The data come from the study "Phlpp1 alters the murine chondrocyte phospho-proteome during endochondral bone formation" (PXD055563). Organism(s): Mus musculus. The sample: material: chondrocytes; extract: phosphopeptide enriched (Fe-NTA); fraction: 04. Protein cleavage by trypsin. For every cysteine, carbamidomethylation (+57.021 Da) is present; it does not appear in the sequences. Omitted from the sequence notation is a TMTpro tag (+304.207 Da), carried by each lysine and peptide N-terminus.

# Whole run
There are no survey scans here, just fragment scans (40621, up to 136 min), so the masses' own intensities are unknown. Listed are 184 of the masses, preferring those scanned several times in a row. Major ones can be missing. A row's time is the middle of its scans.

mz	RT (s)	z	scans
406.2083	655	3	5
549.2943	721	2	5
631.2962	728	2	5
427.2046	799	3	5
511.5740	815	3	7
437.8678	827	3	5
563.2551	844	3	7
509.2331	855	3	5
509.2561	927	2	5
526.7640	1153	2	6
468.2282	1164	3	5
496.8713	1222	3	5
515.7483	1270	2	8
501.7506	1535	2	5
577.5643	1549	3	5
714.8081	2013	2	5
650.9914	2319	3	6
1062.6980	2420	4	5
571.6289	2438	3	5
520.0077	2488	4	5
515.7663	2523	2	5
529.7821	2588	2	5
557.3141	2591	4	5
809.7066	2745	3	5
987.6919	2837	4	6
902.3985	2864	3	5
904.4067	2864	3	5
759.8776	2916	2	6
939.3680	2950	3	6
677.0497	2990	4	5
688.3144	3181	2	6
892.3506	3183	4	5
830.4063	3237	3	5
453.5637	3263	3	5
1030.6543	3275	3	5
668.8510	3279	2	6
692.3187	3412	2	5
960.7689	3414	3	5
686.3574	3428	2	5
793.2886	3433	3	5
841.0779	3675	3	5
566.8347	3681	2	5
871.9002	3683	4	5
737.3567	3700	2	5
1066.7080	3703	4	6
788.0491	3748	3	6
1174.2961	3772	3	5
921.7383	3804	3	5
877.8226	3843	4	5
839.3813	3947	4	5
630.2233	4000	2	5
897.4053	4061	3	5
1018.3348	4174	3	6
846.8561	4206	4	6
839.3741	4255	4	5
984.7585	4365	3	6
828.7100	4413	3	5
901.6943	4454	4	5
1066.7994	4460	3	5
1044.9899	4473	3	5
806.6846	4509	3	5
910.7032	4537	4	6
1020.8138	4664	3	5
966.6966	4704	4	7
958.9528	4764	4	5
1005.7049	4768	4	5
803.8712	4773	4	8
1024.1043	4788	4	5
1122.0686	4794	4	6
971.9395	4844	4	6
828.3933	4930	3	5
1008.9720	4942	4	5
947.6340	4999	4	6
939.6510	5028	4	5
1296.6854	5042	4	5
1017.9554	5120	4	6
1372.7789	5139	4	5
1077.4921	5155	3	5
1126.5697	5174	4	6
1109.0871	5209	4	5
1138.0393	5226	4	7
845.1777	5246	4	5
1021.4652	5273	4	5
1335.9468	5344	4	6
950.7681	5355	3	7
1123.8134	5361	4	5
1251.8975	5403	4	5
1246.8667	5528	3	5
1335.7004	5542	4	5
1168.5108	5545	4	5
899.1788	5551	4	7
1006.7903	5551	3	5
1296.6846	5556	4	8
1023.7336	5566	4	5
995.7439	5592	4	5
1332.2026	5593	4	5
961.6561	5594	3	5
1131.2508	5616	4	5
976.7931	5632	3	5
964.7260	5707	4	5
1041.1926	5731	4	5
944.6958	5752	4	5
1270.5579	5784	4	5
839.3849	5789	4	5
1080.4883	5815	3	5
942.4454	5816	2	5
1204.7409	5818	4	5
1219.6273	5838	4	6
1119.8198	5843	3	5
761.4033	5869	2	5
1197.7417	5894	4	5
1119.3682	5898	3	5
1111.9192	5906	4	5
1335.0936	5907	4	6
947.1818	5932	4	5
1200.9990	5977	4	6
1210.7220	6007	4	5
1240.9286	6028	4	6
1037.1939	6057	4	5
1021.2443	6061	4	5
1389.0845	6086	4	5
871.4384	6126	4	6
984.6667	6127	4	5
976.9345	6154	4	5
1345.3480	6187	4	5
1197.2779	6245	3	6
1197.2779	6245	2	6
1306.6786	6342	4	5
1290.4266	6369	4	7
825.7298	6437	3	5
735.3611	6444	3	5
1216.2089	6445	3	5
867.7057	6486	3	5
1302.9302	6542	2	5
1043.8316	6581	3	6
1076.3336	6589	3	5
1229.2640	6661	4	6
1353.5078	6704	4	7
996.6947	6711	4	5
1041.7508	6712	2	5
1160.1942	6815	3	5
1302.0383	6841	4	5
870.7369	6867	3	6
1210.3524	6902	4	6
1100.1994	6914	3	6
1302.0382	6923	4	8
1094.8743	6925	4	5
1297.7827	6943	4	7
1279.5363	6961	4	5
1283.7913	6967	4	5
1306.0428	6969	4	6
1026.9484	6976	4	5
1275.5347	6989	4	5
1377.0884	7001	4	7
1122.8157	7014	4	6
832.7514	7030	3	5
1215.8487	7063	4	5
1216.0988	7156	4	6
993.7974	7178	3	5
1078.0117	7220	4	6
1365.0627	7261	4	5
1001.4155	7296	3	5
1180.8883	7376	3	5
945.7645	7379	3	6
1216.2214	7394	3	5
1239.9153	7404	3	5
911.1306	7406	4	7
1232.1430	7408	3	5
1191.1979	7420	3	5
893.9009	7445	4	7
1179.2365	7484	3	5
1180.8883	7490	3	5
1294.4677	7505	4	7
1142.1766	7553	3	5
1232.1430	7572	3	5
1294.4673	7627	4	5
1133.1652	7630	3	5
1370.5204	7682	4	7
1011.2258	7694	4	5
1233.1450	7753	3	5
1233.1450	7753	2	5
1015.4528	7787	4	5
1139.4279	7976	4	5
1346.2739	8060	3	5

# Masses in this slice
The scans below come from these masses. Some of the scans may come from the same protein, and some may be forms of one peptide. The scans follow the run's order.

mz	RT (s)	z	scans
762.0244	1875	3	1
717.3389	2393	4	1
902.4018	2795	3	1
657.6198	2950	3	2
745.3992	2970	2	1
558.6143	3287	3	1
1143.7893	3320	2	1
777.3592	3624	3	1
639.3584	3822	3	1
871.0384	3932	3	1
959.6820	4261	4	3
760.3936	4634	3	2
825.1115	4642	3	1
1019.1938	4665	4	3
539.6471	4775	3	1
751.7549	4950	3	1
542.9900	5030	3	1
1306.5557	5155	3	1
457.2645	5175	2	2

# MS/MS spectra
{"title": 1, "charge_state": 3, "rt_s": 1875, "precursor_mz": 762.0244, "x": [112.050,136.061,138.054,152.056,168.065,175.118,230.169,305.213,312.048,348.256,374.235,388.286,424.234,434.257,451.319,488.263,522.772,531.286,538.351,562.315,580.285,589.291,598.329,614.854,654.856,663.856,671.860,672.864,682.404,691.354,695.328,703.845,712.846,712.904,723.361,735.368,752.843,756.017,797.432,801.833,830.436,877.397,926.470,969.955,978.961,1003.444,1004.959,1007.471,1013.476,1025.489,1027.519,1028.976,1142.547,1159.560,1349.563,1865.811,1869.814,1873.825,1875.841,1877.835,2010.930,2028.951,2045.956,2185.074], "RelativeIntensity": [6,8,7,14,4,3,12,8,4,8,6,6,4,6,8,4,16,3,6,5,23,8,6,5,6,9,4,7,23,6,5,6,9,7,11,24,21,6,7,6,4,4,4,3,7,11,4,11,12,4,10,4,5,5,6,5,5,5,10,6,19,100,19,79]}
Fragment ions:
y1	451.319
y2	538.351
y4	682.404
y5	797.432
y6	926.470
y7	1027.519
y8	1142.547
b1	434.257
b2	562.315
b3	691.354
b4(2+)	424.234
b5(2+)	488.263
b10(2+)	801.833
b4-NH3	830.436
b6-H3PO4(2+)	522.772
b7-H3PO4	1159.560
b7-H3PO4(2+)	580.285
b9-H3PO4(2+)	695.328
b10-H3PO4(2+)	752.843
p-H2O(3+)	756.017
tag ion	305.213
Likeliest peptide: EQERQS[Phospho]DTEDGSSK
ID confidence: very strong
Other contenders: none found
Source protein: Protein phosphatase 1 regulatory subunit 12A (Ppp1r12a, Q9DBR7)

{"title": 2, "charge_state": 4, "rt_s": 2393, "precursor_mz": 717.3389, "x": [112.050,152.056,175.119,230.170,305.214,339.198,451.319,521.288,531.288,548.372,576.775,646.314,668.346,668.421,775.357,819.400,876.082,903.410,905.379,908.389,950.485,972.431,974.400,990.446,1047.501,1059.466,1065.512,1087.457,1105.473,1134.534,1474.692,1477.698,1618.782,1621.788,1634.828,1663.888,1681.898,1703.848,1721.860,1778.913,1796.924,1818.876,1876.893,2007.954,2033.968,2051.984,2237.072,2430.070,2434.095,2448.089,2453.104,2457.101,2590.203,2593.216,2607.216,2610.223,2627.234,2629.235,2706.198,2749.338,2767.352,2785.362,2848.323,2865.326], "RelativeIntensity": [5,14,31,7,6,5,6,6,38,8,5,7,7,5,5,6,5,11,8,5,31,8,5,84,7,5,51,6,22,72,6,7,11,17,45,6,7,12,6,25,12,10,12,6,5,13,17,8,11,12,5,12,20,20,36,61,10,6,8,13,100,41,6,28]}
Fragment ions:
y1	175.119
y4	531.288
y5	646.314
y6	775.357
y7	903.410
b2	521.288
b3(2+)	339.198
b6	950.485
b7	1065.512
b8(2+)	576.775
b10	1681.898
b11	1796.924
y8-H3PO4	972.431
y9-H3PO4	1087.457
y12-H3PO4	1703.848
y13-H3PO4	1818.876
b7-H2O	1047.501
b8-H2O	1134.534
b10-H2O	1663.888
b11-H2O	1778.913
tag ion	305.214
Likeliest peptide: TDRGTDDSPKN[Deamidated]S[Phospho]QEDLQDR
ID confidence: strong
Other contenders: none found
Source protein: Transcription elongation factor A protein-like 3 (Tceal3, Q8R0A5) (or a close relative)

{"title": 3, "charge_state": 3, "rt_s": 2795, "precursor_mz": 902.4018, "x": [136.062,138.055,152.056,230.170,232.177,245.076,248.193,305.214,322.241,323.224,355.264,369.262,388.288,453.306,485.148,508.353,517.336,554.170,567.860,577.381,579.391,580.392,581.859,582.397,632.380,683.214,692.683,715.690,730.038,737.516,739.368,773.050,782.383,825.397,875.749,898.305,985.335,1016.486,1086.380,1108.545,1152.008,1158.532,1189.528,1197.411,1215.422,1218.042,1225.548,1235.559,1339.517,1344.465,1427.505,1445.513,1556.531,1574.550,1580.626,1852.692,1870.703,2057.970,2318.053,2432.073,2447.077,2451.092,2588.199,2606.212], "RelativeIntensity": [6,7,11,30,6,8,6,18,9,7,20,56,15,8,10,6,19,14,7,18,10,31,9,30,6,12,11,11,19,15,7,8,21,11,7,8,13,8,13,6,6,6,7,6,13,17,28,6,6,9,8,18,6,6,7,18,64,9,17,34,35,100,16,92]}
Fragment ions: none
Likeliest peptide: unknown

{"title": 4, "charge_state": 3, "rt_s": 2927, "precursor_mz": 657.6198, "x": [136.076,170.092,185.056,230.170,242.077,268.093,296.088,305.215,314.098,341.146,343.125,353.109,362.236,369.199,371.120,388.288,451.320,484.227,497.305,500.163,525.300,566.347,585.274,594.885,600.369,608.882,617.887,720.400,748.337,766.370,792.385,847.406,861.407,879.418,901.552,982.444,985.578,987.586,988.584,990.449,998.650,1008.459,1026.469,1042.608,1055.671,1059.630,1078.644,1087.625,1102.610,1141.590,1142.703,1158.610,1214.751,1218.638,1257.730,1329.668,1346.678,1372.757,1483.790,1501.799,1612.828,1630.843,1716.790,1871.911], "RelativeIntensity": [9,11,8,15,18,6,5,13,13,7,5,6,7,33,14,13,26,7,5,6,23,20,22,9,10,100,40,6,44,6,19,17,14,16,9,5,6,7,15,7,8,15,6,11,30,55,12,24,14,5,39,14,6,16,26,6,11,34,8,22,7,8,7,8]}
Fragment ions:
y3	369.199
y4	484.227
y5	585.274
y6	748.337
y7	847.406
b1	362.236
b2	525.300
b7-H3PO4	1026.469
a2	497.305
immonium Y	136.076
tag ion	305.215
Likeliest peptide: GYTS[Phospho]DSEVYTDHGR
ID confidence: weak
Other contenders: GYTSDS[Phospho]EVYTDHGR [very weak]; GYT[Phospho]SDSEVYTDHGR [very weak]
Same sequence; the site is what is uncertain.
Source protein: Golgi-specific brefeldin A-resistance guanine nucleotide exchange factor 1 (Gbf1, Q6DFZ1)

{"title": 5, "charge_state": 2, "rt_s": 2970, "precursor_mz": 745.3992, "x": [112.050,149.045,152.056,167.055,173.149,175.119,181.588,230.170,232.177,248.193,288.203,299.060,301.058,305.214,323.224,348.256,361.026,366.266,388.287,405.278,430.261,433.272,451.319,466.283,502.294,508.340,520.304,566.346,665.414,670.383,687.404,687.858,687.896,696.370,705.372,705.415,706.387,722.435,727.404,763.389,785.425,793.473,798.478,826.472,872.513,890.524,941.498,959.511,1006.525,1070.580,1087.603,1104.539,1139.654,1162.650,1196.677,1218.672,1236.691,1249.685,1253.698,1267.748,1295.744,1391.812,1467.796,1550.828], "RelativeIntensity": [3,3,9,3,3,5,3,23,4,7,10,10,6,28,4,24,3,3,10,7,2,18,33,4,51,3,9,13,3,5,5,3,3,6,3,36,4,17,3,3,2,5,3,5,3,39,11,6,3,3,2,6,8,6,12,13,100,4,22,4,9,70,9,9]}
Fragment ions:
y1	451.319
y2	566.346
y3	665.414
y4	722.435
y5	793.473
y6	890.524
b1	433.272
y4-NH3	705.415
y6-H2O	872.513
b2-H3PO4	502.294
b4-H3PO4	670.383
b5-H3PO4	727.404
b6-H3PO4	826.472
b7-H3PO4	941.498
a1	405.278
tag ion	305.214
Likeliest peptide: QS[Phospho]PAGVDK
ID confidence: very strong
Other contenders: none found
Source protein: DNA helicase B (Helb, Q6NVF4)

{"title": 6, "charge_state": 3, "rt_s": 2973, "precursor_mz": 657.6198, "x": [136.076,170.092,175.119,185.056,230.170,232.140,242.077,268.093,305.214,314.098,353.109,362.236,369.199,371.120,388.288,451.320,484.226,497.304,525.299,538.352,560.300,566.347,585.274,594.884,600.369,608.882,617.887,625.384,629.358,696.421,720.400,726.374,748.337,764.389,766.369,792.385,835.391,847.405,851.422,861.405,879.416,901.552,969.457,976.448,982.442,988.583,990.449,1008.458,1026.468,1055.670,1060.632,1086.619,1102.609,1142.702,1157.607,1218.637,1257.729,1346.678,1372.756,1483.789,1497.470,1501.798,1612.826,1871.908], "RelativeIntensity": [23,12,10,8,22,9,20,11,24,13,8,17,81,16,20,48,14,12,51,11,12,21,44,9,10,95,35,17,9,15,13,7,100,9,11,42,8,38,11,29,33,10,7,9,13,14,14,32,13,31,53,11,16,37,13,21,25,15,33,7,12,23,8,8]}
Fragment ions:
y1	175.119
y2	232.140
y3	369.199
y4	484.226
y5	585.274
y6	748.337
y7	847.405
y8	976.448
b1	362.236
b2	525.299
b7-H3PO4	1026.468
a2	497.304
immonium Y	136.076
tag ion	305.214
Likeliest peptide: GYTS[Phospho]DSEVYTDHGR
ID confidence: weak
Other contenders: GYTSDS[Phospho]EVYTDHGR [very weak]; GYT[Phospho]SDSEVYTDHGR [very weak]
Same sequence; the site is what is uncertain.
Source protein: Golgi-specific brefeldin A-resistance guanine nucleotide exchange factor 1 (Gbf1, Q6DFZ1)

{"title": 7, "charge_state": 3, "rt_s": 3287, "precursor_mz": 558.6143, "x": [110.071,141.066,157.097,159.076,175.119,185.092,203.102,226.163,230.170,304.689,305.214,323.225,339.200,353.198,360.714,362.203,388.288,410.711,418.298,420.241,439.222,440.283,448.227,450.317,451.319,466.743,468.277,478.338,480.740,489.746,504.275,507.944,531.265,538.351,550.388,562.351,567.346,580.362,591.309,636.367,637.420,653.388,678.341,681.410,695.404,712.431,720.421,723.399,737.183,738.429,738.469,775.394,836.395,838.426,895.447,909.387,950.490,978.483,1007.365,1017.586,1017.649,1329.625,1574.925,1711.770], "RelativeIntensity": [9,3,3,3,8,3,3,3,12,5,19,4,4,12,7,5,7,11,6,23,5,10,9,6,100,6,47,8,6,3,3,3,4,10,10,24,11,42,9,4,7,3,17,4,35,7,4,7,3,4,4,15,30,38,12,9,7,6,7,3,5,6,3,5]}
Fragment ions:
y1	451.319
y1(2+)	226.163
y2	580.362
y3	681.410
y4	738.429
b1	468.277
b2	567.346
y2-H2O	562.351
y4-H2O	720.421
y4-H2O(2+)	360.714
b3-H3PO4	636.367
b4-H3PO4	723.399
b5-H3PO4	838.426
b6-H3PO4	895.447
a1	440.283
internal GT-H2O	141.066
internal GT	159.076
tag ion	305.214
Likeliest peptide: YVS[Phospho]SDGTEK
ID confidence: moderate
Other contenders: YVSS[Phospho]DGTEK [very weak]
Same sequence; the site is what is uncertain.
Source protein: Ankyrin-2 (Ank2, Q8C8R3)

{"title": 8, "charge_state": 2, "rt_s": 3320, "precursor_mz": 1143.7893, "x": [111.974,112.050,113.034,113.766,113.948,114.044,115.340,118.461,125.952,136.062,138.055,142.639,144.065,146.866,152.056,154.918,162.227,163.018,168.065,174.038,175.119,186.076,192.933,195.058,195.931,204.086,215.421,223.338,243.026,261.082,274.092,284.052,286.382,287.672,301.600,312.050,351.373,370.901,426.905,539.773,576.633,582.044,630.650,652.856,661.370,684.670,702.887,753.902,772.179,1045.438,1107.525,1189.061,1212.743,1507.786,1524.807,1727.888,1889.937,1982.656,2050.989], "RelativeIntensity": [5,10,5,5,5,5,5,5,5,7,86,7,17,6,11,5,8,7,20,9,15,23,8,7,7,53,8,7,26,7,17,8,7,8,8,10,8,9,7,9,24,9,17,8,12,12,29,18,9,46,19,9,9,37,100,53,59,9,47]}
Fragment ions: none
Likeliest peptide: no confident match

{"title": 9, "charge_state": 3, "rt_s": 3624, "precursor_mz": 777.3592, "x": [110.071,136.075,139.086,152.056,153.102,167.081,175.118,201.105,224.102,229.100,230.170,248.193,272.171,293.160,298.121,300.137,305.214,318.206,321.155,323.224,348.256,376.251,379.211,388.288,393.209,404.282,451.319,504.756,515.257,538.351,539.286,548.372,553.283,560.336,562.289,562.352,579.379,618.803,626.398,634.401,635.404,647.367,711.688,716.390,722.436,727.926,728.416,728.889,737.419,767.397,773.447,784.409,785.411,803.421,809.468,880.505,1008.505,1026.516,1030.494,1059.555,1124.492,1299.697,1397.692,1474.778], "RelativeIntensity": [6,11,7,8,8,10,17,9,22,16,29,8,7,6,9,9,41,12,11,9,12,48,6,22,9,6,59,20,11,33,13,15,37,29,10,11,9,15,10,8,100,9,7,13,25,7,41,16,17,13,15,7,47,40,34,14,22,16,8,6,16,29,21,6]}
Fragment ions:
y1	451.319
y2	538.351
y3	635.404
y3(2+)	318.206
y4	722.436
y5	809.468
y6	880.505
b1	376.251
b3	560.336
b4	647.367
b5-H2O	716.390
b6-H3PO4	803.421
b9-H3PO4	1124.492
a1	348.256
internal PMA	300.137
tag ion	305.214
Likeliest peptide: APSSSS[Phospho]PGS[Phospho]PMASSPSK
ID confidence: moderate
Other contenders: APSSS[Phospho]SPGS[Phospho]PMASSPSK [very weak]
Same sequence; the site is what is uncertain.
Source protein: Golgi-specific brefeldin A-resistance guanine nucleotide exchange factor 1 (Gbf1, Q6DFZ1)

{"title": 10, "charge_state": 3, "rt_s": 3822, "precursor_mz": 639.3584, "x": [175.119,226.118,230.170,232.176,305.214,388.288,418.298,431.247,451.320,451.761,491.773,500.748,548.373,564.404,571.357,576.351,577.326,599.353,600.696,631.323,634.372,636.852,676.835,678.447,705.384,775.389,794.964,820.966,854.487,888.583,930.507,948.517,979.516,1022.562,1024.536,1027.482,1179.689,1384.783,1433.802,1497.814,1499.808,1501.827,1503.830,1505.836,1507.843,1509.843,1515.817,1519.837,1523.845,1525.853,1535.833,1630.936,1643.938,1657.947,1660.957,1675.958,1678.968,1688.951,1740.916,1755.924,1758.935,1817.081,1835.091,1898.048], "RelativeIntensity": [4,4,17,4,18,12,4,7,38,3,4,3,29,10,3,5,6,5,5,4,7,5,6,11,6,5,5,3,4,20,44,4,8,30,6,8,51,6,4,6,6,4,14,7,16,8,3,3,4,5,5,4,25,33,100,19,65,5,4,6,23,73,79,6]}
Fragment ions:
y1	451.320
y2	564.404
y3	678.447
y5	888.583
b4	577.326
b5	705.384
b6(2+)	431.247
b10(2+)	676.835
b7-H3PO4	930.507
tag ion	305.214
Likeliest peptide: GSGAQRS[Phospho]PLNLK
ID confidence: very strong
Other contenders: none found
Source protein: Transforming acidic coiled-coil-containing protein 1 (Tacc1, Q6Y685)

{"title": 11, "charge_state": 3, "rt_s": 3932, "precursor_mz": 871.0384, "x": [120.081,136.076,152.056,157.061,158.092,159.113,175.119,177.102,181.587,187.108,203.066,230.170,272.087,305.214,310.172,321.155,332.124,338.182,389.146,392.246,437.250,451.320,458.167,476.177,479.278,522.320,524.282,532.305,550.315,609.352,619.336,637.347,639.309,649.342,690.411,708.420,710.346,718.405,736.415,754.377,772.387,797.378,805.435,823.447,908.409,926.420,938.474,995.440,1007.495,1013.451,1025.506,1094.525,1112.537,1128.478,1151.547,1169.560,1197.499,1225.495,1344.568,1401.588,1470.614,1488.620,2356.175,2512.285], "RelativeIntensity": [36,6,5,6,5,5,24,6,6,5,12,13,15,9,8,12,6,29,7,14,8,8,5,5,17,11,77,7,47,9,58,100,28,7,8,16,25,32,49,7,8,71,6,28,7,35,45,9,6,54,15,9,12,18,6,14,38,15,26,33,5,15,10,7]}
Fragment ions:
y1	175.119
y2	338.182
y3	437.250
y4	524.282
y5	639.309
y6	710.346
y7	797.378
y8	926.420
y9	1013.451
y10	1128.478
b1	392.246
b2	479.278
b3	550.315
b4	637.347
b5	736.415
b6	823.447
b7	938.474
b8	1025.506
b9	1112.537
b10	1169.560
y1-NH3	158.092
y2-NH3	321.155
y8-H2O	908.409
y9-H2O	995.440
y11-H3PO4	1197.499
y12-H3PO4	1344.568
y13-H3PO4	1401.588
y14-H3PO4	1488.620
b3-H2O	532.305
b4-H2O	619.336
b5-H2O	718.405
b6-H2O	805.435
b8-H2O	1007.495
b9-H2O	1094.525
b10-H2O	1151.547
a3	522.320
a4	609.352
a5	708.420
internal SV-CO	159.113
internal SV	187.108
internal SD	203.066
immonium F	120.081
immonium Y	136.076
tag ion	305.214
Likeliest peptide: SSASVSDSSGFS[Phospho]DSESADSVYR
ID confidence: very strong
Other contenders: none found
Source protein: Regulator of cell cycle RGCC (Rgcc, Q9DBX1)

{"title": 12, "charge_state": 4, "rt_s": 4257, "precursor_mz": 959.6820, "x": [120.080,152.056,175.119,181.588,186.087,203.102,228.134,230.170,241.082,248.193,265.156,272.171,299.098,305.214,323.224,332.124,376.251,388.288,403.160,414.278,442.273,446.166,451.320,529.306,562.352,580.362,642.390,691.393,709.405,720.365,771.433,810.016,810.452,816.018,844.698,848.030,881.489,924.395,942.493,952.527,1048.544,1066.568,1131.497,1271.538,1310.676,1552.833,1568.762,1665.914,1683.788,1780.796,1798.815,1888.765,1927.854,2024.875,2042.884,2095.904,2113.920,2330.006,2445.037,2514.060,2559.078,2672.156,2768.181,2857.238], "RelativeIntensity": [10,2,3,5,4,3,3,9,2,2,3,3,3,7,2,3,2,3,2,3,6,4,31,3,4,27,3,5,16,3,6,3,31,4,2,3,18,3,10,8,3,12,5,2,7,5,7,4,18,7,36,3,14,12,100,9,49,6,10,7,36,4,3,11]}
Fragment ions:
y1	451.320
y2	580.362
y3	709.405
y4	810.452
y5	881.489
y6	952.527
y7	1066.568
b1	442.273
b2	529.306
b2(2+)	265.156
b3	642.390
b4	771.433
b6	942.493
b9	1310.676
b10(2+)	720.365
b11	1568.762
b12	1683.788
b13	1798.815
b14	1927.854
b15	2042.884
b16	2113.920
y2-H2O	562.352
y3-H2O	691.393
b13-H2O	1780.796
b15-H2O	2024.875
b16-H2O	2095.904
b18-H3PO4	2330.006
b19-H3PO4	2445.037
b20-H3PO4	2559.078
b21-H3PO4	2672.156
b23-H3PO4	2857.238
a1	414.278
internal NA	186.087
internal NI	228.134
immonium F	120.080
tag ion	305.214
Likeliest peptide: HSLEGNPRDEEDDEDAFS[Phospho]DNINAATEEK
ID confidence: very strong
Other contenders: none found
Source protein: Cationic amino acid transporter 2 (Slc7a2, P18581)

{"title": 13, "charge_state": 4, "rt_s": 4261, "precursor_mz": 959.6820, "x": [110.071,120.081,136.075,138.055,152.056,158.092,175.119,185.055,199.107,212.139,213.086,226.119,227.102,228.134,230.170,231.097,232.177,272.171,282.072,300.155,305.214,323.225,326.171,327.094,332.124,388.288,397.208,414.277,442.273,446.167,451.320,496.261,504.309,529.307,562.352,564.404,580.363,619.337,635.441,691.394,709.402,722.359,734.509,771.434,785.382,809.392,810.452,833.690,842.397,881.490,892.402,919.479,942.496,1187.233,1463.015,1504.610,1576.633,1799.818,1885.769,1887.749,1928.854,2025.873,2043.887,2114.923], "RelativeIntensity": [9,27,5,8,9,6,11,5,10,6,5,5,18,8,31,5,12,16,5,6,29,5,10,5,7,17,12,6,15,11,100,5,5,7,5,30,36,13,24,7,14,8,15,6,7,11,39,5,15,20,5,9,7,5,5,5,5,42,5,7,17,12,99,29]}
Same precursor as scan 12 and at about the same time. The peaks in common include scan 12's b2, b4, b6, y1, y2, y3, y4 and y5.
Fragment ions:
y1	451.320
y2	580.363
y3	709.402
y4	810.452
y5	881.490
b1	442.273
b2	529.307
b4	771.434
b6	942.496
b12(2+)	842.397
y2-H2O	562.352
y3-H2O	691.394
b15-NH3	2025.873
a1	414.277
internal LEG	300.155
immonium H	110.071
immonium F	120.081
tag ion	305.214
Likeliest peptide: HSLEGNPRDEEDDEDAFS[Phospho]DNINAATEEK
ID confidence: strong
Other contenders: none found
Source protein: Cationic amino acid transporter 2 (Slc7a2, P18581)

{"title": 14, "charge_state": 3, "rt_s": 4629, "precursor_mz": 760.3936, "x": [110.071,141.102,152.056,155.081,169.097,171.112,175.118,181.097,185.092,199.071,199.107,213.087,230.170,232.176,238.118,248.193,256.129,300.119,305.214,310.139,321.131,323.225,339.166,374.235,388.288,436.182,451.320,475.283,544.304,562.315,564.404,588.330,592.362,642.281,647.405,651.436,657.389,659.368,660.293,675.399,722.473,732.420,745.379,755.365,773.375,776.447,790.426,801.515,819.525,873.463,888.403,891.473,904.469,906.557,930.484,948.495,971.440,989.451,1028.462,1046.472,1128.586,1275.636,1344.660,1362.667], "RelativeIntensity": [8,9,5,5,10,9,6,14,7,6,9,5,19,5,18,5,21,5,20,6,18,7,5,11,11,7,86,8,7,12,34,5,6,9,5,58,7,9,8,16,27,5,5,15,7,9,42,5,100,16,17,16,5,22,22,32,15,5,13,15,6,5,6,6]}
Fragment ions:
y1	451.320
y2	564.404
y3	651.436
y4	722.473
y5	819.525
y6	906.557
b3	660.293
b4	773.375
b5	888.403
b6	989.451
b7	1046.472
y5-H2O	801.515
b2-H3PO4	475.283
b3-H3PO4	562.315
b3-H2O	642.281
b4-H3PO4	675.399
b4-H2O	755.365
b5-H3PO4	790.426
b6-H3PO4	891.473
b6-H2O	971.440
b7-H3PO4	948.495
b7-H2O	1028.462
b10-H3PO4	1275.636
b11-H3PO4	1362.667
a4	745.379
internal PA-CO	141.102
internal GP	155.081
internal PA	169.097
internal PT-CO	171.112
internal PT-H2O	181.097
internal SP	185.092
internal PT	199.107
internal TGP-H2O	238.118
internal TGP	256.129
tag ion	305.214
Likeliest peptide: S[Phospho]TSIDTGPTESPASLK
ID confidence: strong
Other contenders: ST[Phospho]SIDTGPTESPASLK [very weak]
Same sequence; the site is what is uncertain.
Source protein: Intersectin-1 (Itsn1, Q9Z0R4)

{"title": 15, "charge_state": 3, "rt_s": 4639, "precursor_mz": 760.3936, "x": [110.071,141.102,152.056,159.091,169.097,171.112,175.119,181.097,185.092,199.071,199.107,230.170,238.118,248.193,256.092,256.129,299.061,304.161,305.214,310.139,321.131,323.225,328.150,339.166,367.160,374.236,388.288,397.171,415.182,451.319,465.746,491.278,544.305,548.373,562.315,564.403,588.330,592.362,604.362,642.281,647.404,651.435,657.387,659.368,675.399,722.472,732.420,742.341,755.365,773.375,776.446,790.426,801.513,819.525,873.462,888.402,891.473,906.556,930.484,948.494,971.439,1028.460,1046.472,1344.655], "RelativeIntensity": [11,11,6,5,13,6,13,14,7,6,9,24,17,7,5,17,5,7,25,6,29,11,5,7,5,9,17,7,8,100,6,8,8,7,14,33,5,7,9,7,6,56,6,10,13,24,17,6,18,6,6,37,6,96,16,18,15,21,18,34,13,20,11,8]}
Same precursor as scan 14 and at about the same time. Recurring here: scan 14's b5, b7, y1, y2, y3, y4, y5 and y6.
Fragment ions:
y1	451.319
y2	564.403
y3	651.435
y4	722.472
y5	819.525
y6	906.556
b4	773.375
b5	888.402
b7	1046.472
y5-H2O	801.513
b3-H3PO4	562.315
b3-H2O	642.281
b4-H3PO4	675.399
b4-H2O	755.365
b5-H3PO4	790.426
b6-H3PO4	891.473
b6-H2O	971.439
b7-H3PO4	948.494
b7-H2O	1028.460
internal PA-CO	141.102
internal PA	169.097
internal PT-CO	171.112
internal PT-H2O	181.097
internal SP	185.092
internal PT	199.107
internal TGP-H2O	238.118
internal TGP	256.129
internal PTE-H2O	310.139
internal PTE	328.150
internal PTES	415.182
tag ion	305.214
Likeliest peptide: S[Phospho]TSIDTGPTESPASLK
ID confidence: moderate
Other contenders: ST[Phospho]SIDTGPTESPASLK [very weak]
Same sequence; the site is what is uncertain.
Source protein: Intersectin-1 (Itsn1, Q9Z0R4)

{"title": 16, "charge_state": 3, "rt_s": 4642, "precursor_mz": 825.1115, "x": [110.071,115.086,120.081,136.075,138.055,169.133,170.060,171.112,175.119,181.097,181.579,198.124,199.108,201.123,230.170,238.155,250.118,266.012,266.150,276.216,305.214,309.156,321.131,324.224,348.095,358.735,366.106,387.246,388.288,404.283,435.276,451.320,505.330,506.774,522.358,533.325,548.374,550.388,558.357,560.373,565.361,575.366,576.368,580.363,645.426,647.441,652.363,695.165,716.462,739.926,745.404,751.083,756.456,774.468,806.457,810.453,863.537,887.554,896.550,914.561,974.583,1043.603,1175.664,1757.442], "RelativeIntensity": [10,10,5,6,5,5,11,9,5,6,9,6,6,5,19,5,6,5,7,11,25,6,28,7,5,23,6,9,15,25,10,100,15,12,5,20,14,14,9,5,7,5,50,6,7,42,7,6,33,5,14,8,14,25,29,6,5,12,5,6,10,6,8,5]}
Fragment ions:
y1	451.320
y2	550.388
y3	647.441
y3(2+)	324.224
y6(2+)	506.774
b1	404.283
b2	505.330
b3	576.368
b5	774.468
b6	887.554
b7	974.583
b9	1175.664
y4-H3PO4	716.462
y4-H3PO4(2+)	358.735
y6-H3PO4	914.561
b3-H2O	558.357
b5-H2O	756.456
b8-H2O	1043.603
a3	548.374
internal PT-CO	171.112
internal PT-H2O	181.097
internal PT	199.108
internal LS	201.123
internal PTS[Phospho]-H2O	348.095
internal PTS[Phospho]	366.106
tag ion	305.214
Likeliest peptide: VTAPTLSSNQGTPTS[Phospho]PVK
ID confidence: very strong
Other contenders: none found
Source protein: Protein phosphatase 1 regulatory subunit 12A (Ppp1r12a, Q9DBR7)

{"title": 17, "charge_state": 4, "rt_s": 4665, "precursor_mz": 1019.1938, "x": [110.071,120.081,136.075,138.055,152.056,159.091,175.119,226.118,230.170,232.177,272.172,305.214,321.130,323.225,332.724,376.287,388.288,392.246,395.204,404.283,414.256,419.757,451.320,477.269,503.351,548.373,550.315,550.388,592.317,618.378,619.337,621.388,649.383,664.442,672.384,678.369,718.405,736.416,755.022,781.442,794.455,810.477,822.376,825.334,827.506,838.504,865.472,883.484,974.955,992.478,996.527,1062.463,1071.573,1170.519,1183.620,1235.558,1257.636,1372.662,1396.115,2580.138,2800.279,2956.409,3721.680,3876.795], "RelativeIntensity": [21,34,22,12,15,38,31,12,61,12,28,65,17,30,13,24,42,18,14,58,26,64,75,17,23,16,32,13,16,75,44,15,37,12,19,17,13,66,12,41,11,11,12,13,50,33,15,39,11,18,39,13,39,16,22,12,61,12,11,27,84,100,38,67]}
Fragment ions:
y1	175.119
y5	838.504
y5(2+)	419.757
y6(2+)	477.269
y8	1183.620
y8(2+)	592.317
b1	392.246
b3	550.315
b4	649.383
b5	736.416
b6	883.484
b5-H2O	718.405
b6-H2O	865.472
a4	621.388
immonium F	120.081
immonium W	159.091
tag ion	305.214
Likeliest peptide: STGVSFWT[Phospho]QDS[Phospho]DENEQERQSDTEDGSSKR
ID confidence: weak
Other contenders: STGVSFWTQDS[Phospho]DENEQERQS[Phospho]DTEDGSSKR [very weak]; STGVSFWT[Phospho]QDSDENEQERQS[Phospho]DTEDGSSKR [very weak]
Same sequence; the site is what is uncertain.
Source protein: Protein phosphatase 1 regulatory subunit 12A (Ppp1r12a, Q9DBR7)

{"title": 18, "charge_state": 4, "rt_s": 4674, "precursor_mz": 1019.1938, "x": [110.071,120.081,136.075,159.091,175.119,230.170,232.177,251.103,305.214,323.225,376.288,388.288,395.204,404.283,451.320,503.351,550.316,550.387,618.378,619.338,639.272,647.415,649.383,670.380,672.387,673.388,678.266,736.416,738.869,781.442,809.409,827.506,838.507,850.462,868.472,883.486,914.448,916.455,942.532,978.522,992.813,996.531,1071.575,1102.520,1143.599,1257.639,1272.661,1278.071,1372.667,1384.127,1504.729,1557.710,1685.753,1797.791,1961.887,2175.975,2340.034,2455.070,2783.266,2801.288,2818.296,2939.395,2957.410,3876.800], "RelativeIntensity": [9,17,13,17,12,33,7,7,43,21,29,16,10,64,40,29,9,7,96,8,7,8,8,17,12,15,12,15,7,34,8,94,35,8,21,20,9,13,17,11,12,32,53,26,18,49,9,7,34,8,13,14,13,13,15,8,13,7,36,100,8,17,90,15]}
Fragment ions:
y1	175.119
y5	838.507
b3	550.316
b4	649.383
b5	736.416
b6	883.486
immonium F	120.081
immonium W	159.091
tag ion	305.214
Likeliest peptide: STGVSFWT[Phospho]QDS[Phospho]DENEQERQSDTEDGSSKR
ID confidence: very weak
Other contenders: STGVSFWTQDS[Phospho]DENEQERQS[Phospho]DTEDGSSKR [very weak]; STGVSFWT[Phospho]QDSDENEQERQS[Phospho]DTEDGSSKR [very weak]; STGVSFWTQDSDENEQERQS[Phospho]DT[Phospho]EDGSSKR [very weak]
Same sequence; the site is what is uncertain.
Source protein: Protein phosphatase 1 regulatory subunit 12A (Ppp1r12a, Q9DBR7), if the peptide is right

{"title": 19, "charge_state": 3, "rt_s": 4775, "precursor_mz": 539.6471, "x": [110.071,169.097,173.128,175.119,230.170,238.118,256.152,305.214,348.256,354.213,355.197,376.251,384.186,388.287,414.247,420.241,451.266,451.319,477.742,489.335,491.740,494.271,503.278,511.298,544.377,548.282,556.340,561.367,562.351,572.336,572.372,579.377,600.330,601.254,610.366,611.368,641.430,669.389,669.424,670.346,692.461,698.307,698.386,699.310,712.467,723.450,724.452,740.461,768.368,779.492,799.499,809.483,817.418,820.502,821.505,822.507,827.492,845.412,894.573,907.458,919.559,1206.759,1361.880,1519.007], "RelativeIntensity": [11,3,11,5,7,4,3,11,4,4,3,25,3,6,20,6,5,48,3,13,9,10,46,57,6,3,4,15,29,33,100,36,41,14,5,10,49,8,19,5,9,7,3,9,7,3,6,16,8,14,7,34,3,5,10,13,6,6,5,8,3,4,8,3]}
Fragment ions:
y1	451.319
y2	579.377
y3	692.461
y4	779.492
b1	376.251
b2	489.335
b3	670.346
y2-H2O	561.367
y2-NH3	562.351
b3-H3PO4	572.372
b4-H3PO4	669.424
b5-H3PO4	740.461
b6-H3PO4	827.492
b6-H2O	907.458
a1	348.256
tag ion	305.214
Likeliest peptide: ALT[Phospho]PASLQK
ID confidence: very strong
Other contenders: none found
Source protein: Anaphase-promoting complex subunit 5 (Anapc5, Q8BTZ4)

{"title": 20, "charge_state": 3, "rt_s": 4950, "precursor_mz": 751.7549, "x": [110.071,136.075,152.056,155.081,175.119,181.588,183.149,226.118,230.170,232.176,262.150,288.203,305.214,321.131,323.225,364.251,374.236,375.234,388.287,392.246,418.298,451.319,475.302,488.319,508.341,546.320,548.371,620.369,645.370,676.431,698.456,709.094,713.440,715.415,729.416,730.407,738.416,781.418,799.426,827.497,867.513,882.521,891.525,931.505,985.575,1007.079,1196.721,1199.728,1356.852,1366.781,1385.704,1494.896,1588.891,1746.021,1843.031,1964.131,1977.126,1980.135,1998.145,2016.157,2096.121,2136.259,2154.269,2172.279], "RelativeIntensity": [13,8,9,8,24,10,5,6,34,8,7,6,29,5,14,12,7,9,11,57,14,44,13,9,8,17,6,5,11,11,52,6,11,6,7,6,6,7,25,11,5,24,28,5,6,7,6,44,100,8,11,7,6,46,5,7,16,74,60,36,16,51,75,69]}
Fragment ions:
y1	175.119
y2	262.150
y3	375.234
y4	488.319
y6	698.456
y7	827.497
y9	1356.852
y14(2+)	931.505
b1	392.246
b3	546.320
b5	730.407
y10-H3PO4(2+)	713.440
y14-H3PO4(2+)	882.521
b6-H3PO4	799.426
b9-H3PO4(2+)	729.416
a1	364.251
tag ion	305.214
Likeliest peptide: SPGPSS[Phospho]PKEPLLLSR
ID confidence: very strong
Other contenders: none found
Source protein: LIM domain kinase 2 (Limk2, O54785)

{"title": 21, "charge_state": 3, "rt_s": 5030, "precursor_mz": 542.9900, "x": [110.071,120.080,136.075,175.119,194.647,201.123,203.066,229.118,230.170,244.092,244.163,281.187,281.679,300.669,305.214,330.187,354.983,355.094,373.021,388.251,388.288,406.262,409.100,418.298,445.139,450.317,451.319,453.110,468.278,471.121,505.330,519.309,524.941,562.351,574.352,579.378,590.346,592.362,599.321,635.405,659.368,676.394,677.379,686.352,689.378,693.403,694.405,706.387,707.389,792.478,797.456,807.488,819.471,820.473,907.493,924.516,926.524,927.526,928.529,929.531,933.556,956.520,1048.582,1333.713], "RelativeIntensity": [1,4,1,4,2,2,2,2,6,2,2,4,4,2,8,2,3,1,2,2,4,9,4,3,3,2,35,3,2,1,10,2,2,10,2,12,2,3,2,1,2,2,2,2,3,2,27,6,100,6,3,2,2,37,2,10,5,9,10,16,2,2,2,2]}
Fragment ions:
y1	451.319
y2	579.378
y3	694.405
y4	807.488
b1	406.262
b2	505.330
b3	592.362
b4	707.389
b5	820.473
b6	933.556
b7	1048.582
y2-NH3	562.351
y2-NH3(2+)	281.679
y3-H2O	676.394
y3-NH3	677.379
b3-H2O	574.352
b4-H2O	689.378
a5	792.478
internal DL-CO	201.123
internal SD	203.066
internal DL	229.118
internal DQ	244.092
tag ion	305.214
Likeliest peptide: TVSDLIDQK
ID confidence: very strong
Other contenders: none found
Source protein: Eukaryotic translation initiation factor 3 subunit L (Eif3l, Q8QZY1)

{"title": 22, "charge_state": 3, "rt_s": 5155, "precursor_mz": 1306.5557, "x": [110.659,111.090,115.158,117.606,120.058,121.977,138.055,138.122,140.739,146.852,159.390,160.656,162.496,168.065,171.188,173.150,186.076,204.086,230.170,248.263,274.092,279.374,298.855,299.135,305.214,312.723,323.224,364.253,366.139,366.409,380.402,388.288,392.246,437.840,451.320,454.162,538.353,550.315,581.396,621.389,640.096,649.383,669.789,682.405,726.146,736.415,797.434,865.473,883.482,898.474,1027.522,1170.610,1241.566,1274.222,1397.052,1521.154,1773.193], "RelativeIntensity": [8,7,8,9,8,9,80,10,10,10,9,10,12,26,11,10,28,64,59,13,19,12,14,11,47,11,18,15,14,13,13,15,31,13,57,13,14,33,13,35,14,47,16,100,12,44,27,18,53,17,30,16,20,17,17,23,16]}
Relative to scan 1, this peptide measures about 1633.59 Da heavier. Shared peaks include that scan's y1, y2, y4, y5 and y7.
Fragment ions:
y1	451.320
y2	538.353
y4	682.405
y5	797.434
y7	1027.522
b1	392.246
b3	550.315
b4	649.383
b5	736.415
b6	883.482
b8	1170.610
b6-H2O	865.473
a1	364.253
a4	621.389
tag ion	305.214
Likeliest peptide: STGVSFWTQDS[Phospho]DENEQERQS[Phospho]DTEDGSSK
ID confidence: moderate
Other contenders: STGVSFWT[Phospho]QDS[Phospho]DENEQERQSDTEDGSSK [very weak]
Same sequence; the site is what is uncertain.
Source protein: Protein phosphatase 1 regulatory subunit 12A (Ppp1r12a, Q9DBR7)

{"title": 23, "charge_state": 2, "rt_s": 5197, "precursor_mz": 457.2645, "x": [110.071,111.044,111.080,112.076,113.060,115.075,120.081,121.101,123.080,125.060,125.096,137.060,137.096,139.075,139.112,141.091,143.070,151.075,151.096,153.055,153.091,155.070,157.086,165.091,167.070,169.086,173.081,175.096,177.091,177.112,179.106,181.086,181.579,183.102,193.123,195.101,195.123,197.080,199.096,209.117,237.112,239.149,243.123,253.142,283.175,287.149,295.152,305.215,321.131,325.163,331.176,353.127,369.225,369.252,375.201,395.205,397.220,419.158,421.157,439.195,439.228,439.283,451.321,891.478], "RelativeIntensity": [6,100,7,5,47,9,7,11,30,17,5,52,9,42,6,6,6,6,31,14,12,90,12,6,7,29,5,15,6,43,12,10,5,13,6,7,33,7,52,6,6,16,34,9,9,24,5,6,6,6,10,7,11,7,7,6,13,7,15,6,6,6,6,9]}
Fragment ions: none
Likeliest peptide: unidentified

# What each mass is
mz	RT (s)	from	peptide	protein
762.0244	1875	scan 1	EQERQS[Phospho]DTEDGSSK	Ppp1r12a
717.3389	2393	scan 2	TDRGTDDSPKN[Deamidated]S[Phospho]QEDLQDR	Tceal3 (or a close relative)
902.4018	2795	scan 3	unknown	-
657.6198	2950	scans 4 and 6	GYTS[Phospho]DSEVYTDHGR (site uncertain)	Gbf1
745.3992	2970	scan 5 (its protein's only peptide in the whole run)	QS[Phospho]PAGVDK	Helb (rests on one peptide)
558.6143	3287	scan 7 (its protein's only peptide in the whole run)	YVS[Phospho]SDGTEK (site uncertain)	Ank2 (rests on one peptide)
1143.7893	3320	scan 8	unknown	-
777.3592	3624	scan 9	APSSSS[Phospho]PGS[Phospho]PMASSPSK (site uncertain)	Gbf1
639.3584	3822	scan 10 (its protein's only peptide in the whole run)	GSGAQRS[Phospho]PLNLK	Tacc1 (rests on one peptide)
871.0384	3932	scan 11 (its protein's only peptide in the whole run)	SSASVSDSSGFS[Phospho]DSESADSVYR	Rgcc (rests on one peptide)
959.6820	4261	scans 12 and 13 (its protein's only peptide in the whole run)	HSLEGNPRDEEDDEDAFS[Phospho]DNINAATEEK	Slc7a2 (rests on one peptide)
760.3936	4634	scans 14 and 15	S[Phospho]TSIDTGPTESPASLK (site uncertain)	Itsn1
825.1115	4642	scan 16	VTAPTLSSNQGTPTS[Phospho]PVK	Ppp1r12a
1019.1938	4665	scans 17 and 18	STGVSFWT[Phospho]QDS[Phospho]DENEQERQSDTEDGSSKR (site uncertain)	Ppp1r12a
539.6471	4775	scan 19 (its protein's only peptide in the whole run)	ALT[Phospho]PASLQK	Anapc5 (rests on one peptide)
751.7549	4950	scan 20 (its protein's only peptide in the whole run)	SPGPSS[Phospho]PKEPLLLSR	Limk2 (rests on one peptide)
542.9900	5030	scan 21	TVSDLIDQK	Eif3l
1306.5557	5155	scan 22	STGVSFWTQDS[Phospho]DENEQERQS[Phospho]DTEDGSSK (site uncertain)	Ppp1r12a
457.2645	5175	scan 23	unknown	-

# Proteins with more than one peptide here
- Scans 1, 16, 17 and 22: 4 peptides of Protein phosphatase 1 regulatory subunit 12A (Ppp1r12a, Q9DBR7). These scans cover residues 395-412 and 851-879 of its 1029 residues. Scan 18 may belong here too.
- Scans 4, 6 and 9: 2 peptides of Golgi-specific brefeldin A-resistance guanine nucleotide exchange factor 1 (Gbf1, Q6DFZ1). These scans cover residues 1315-1328 and 1778-1794 of its 1861 residues.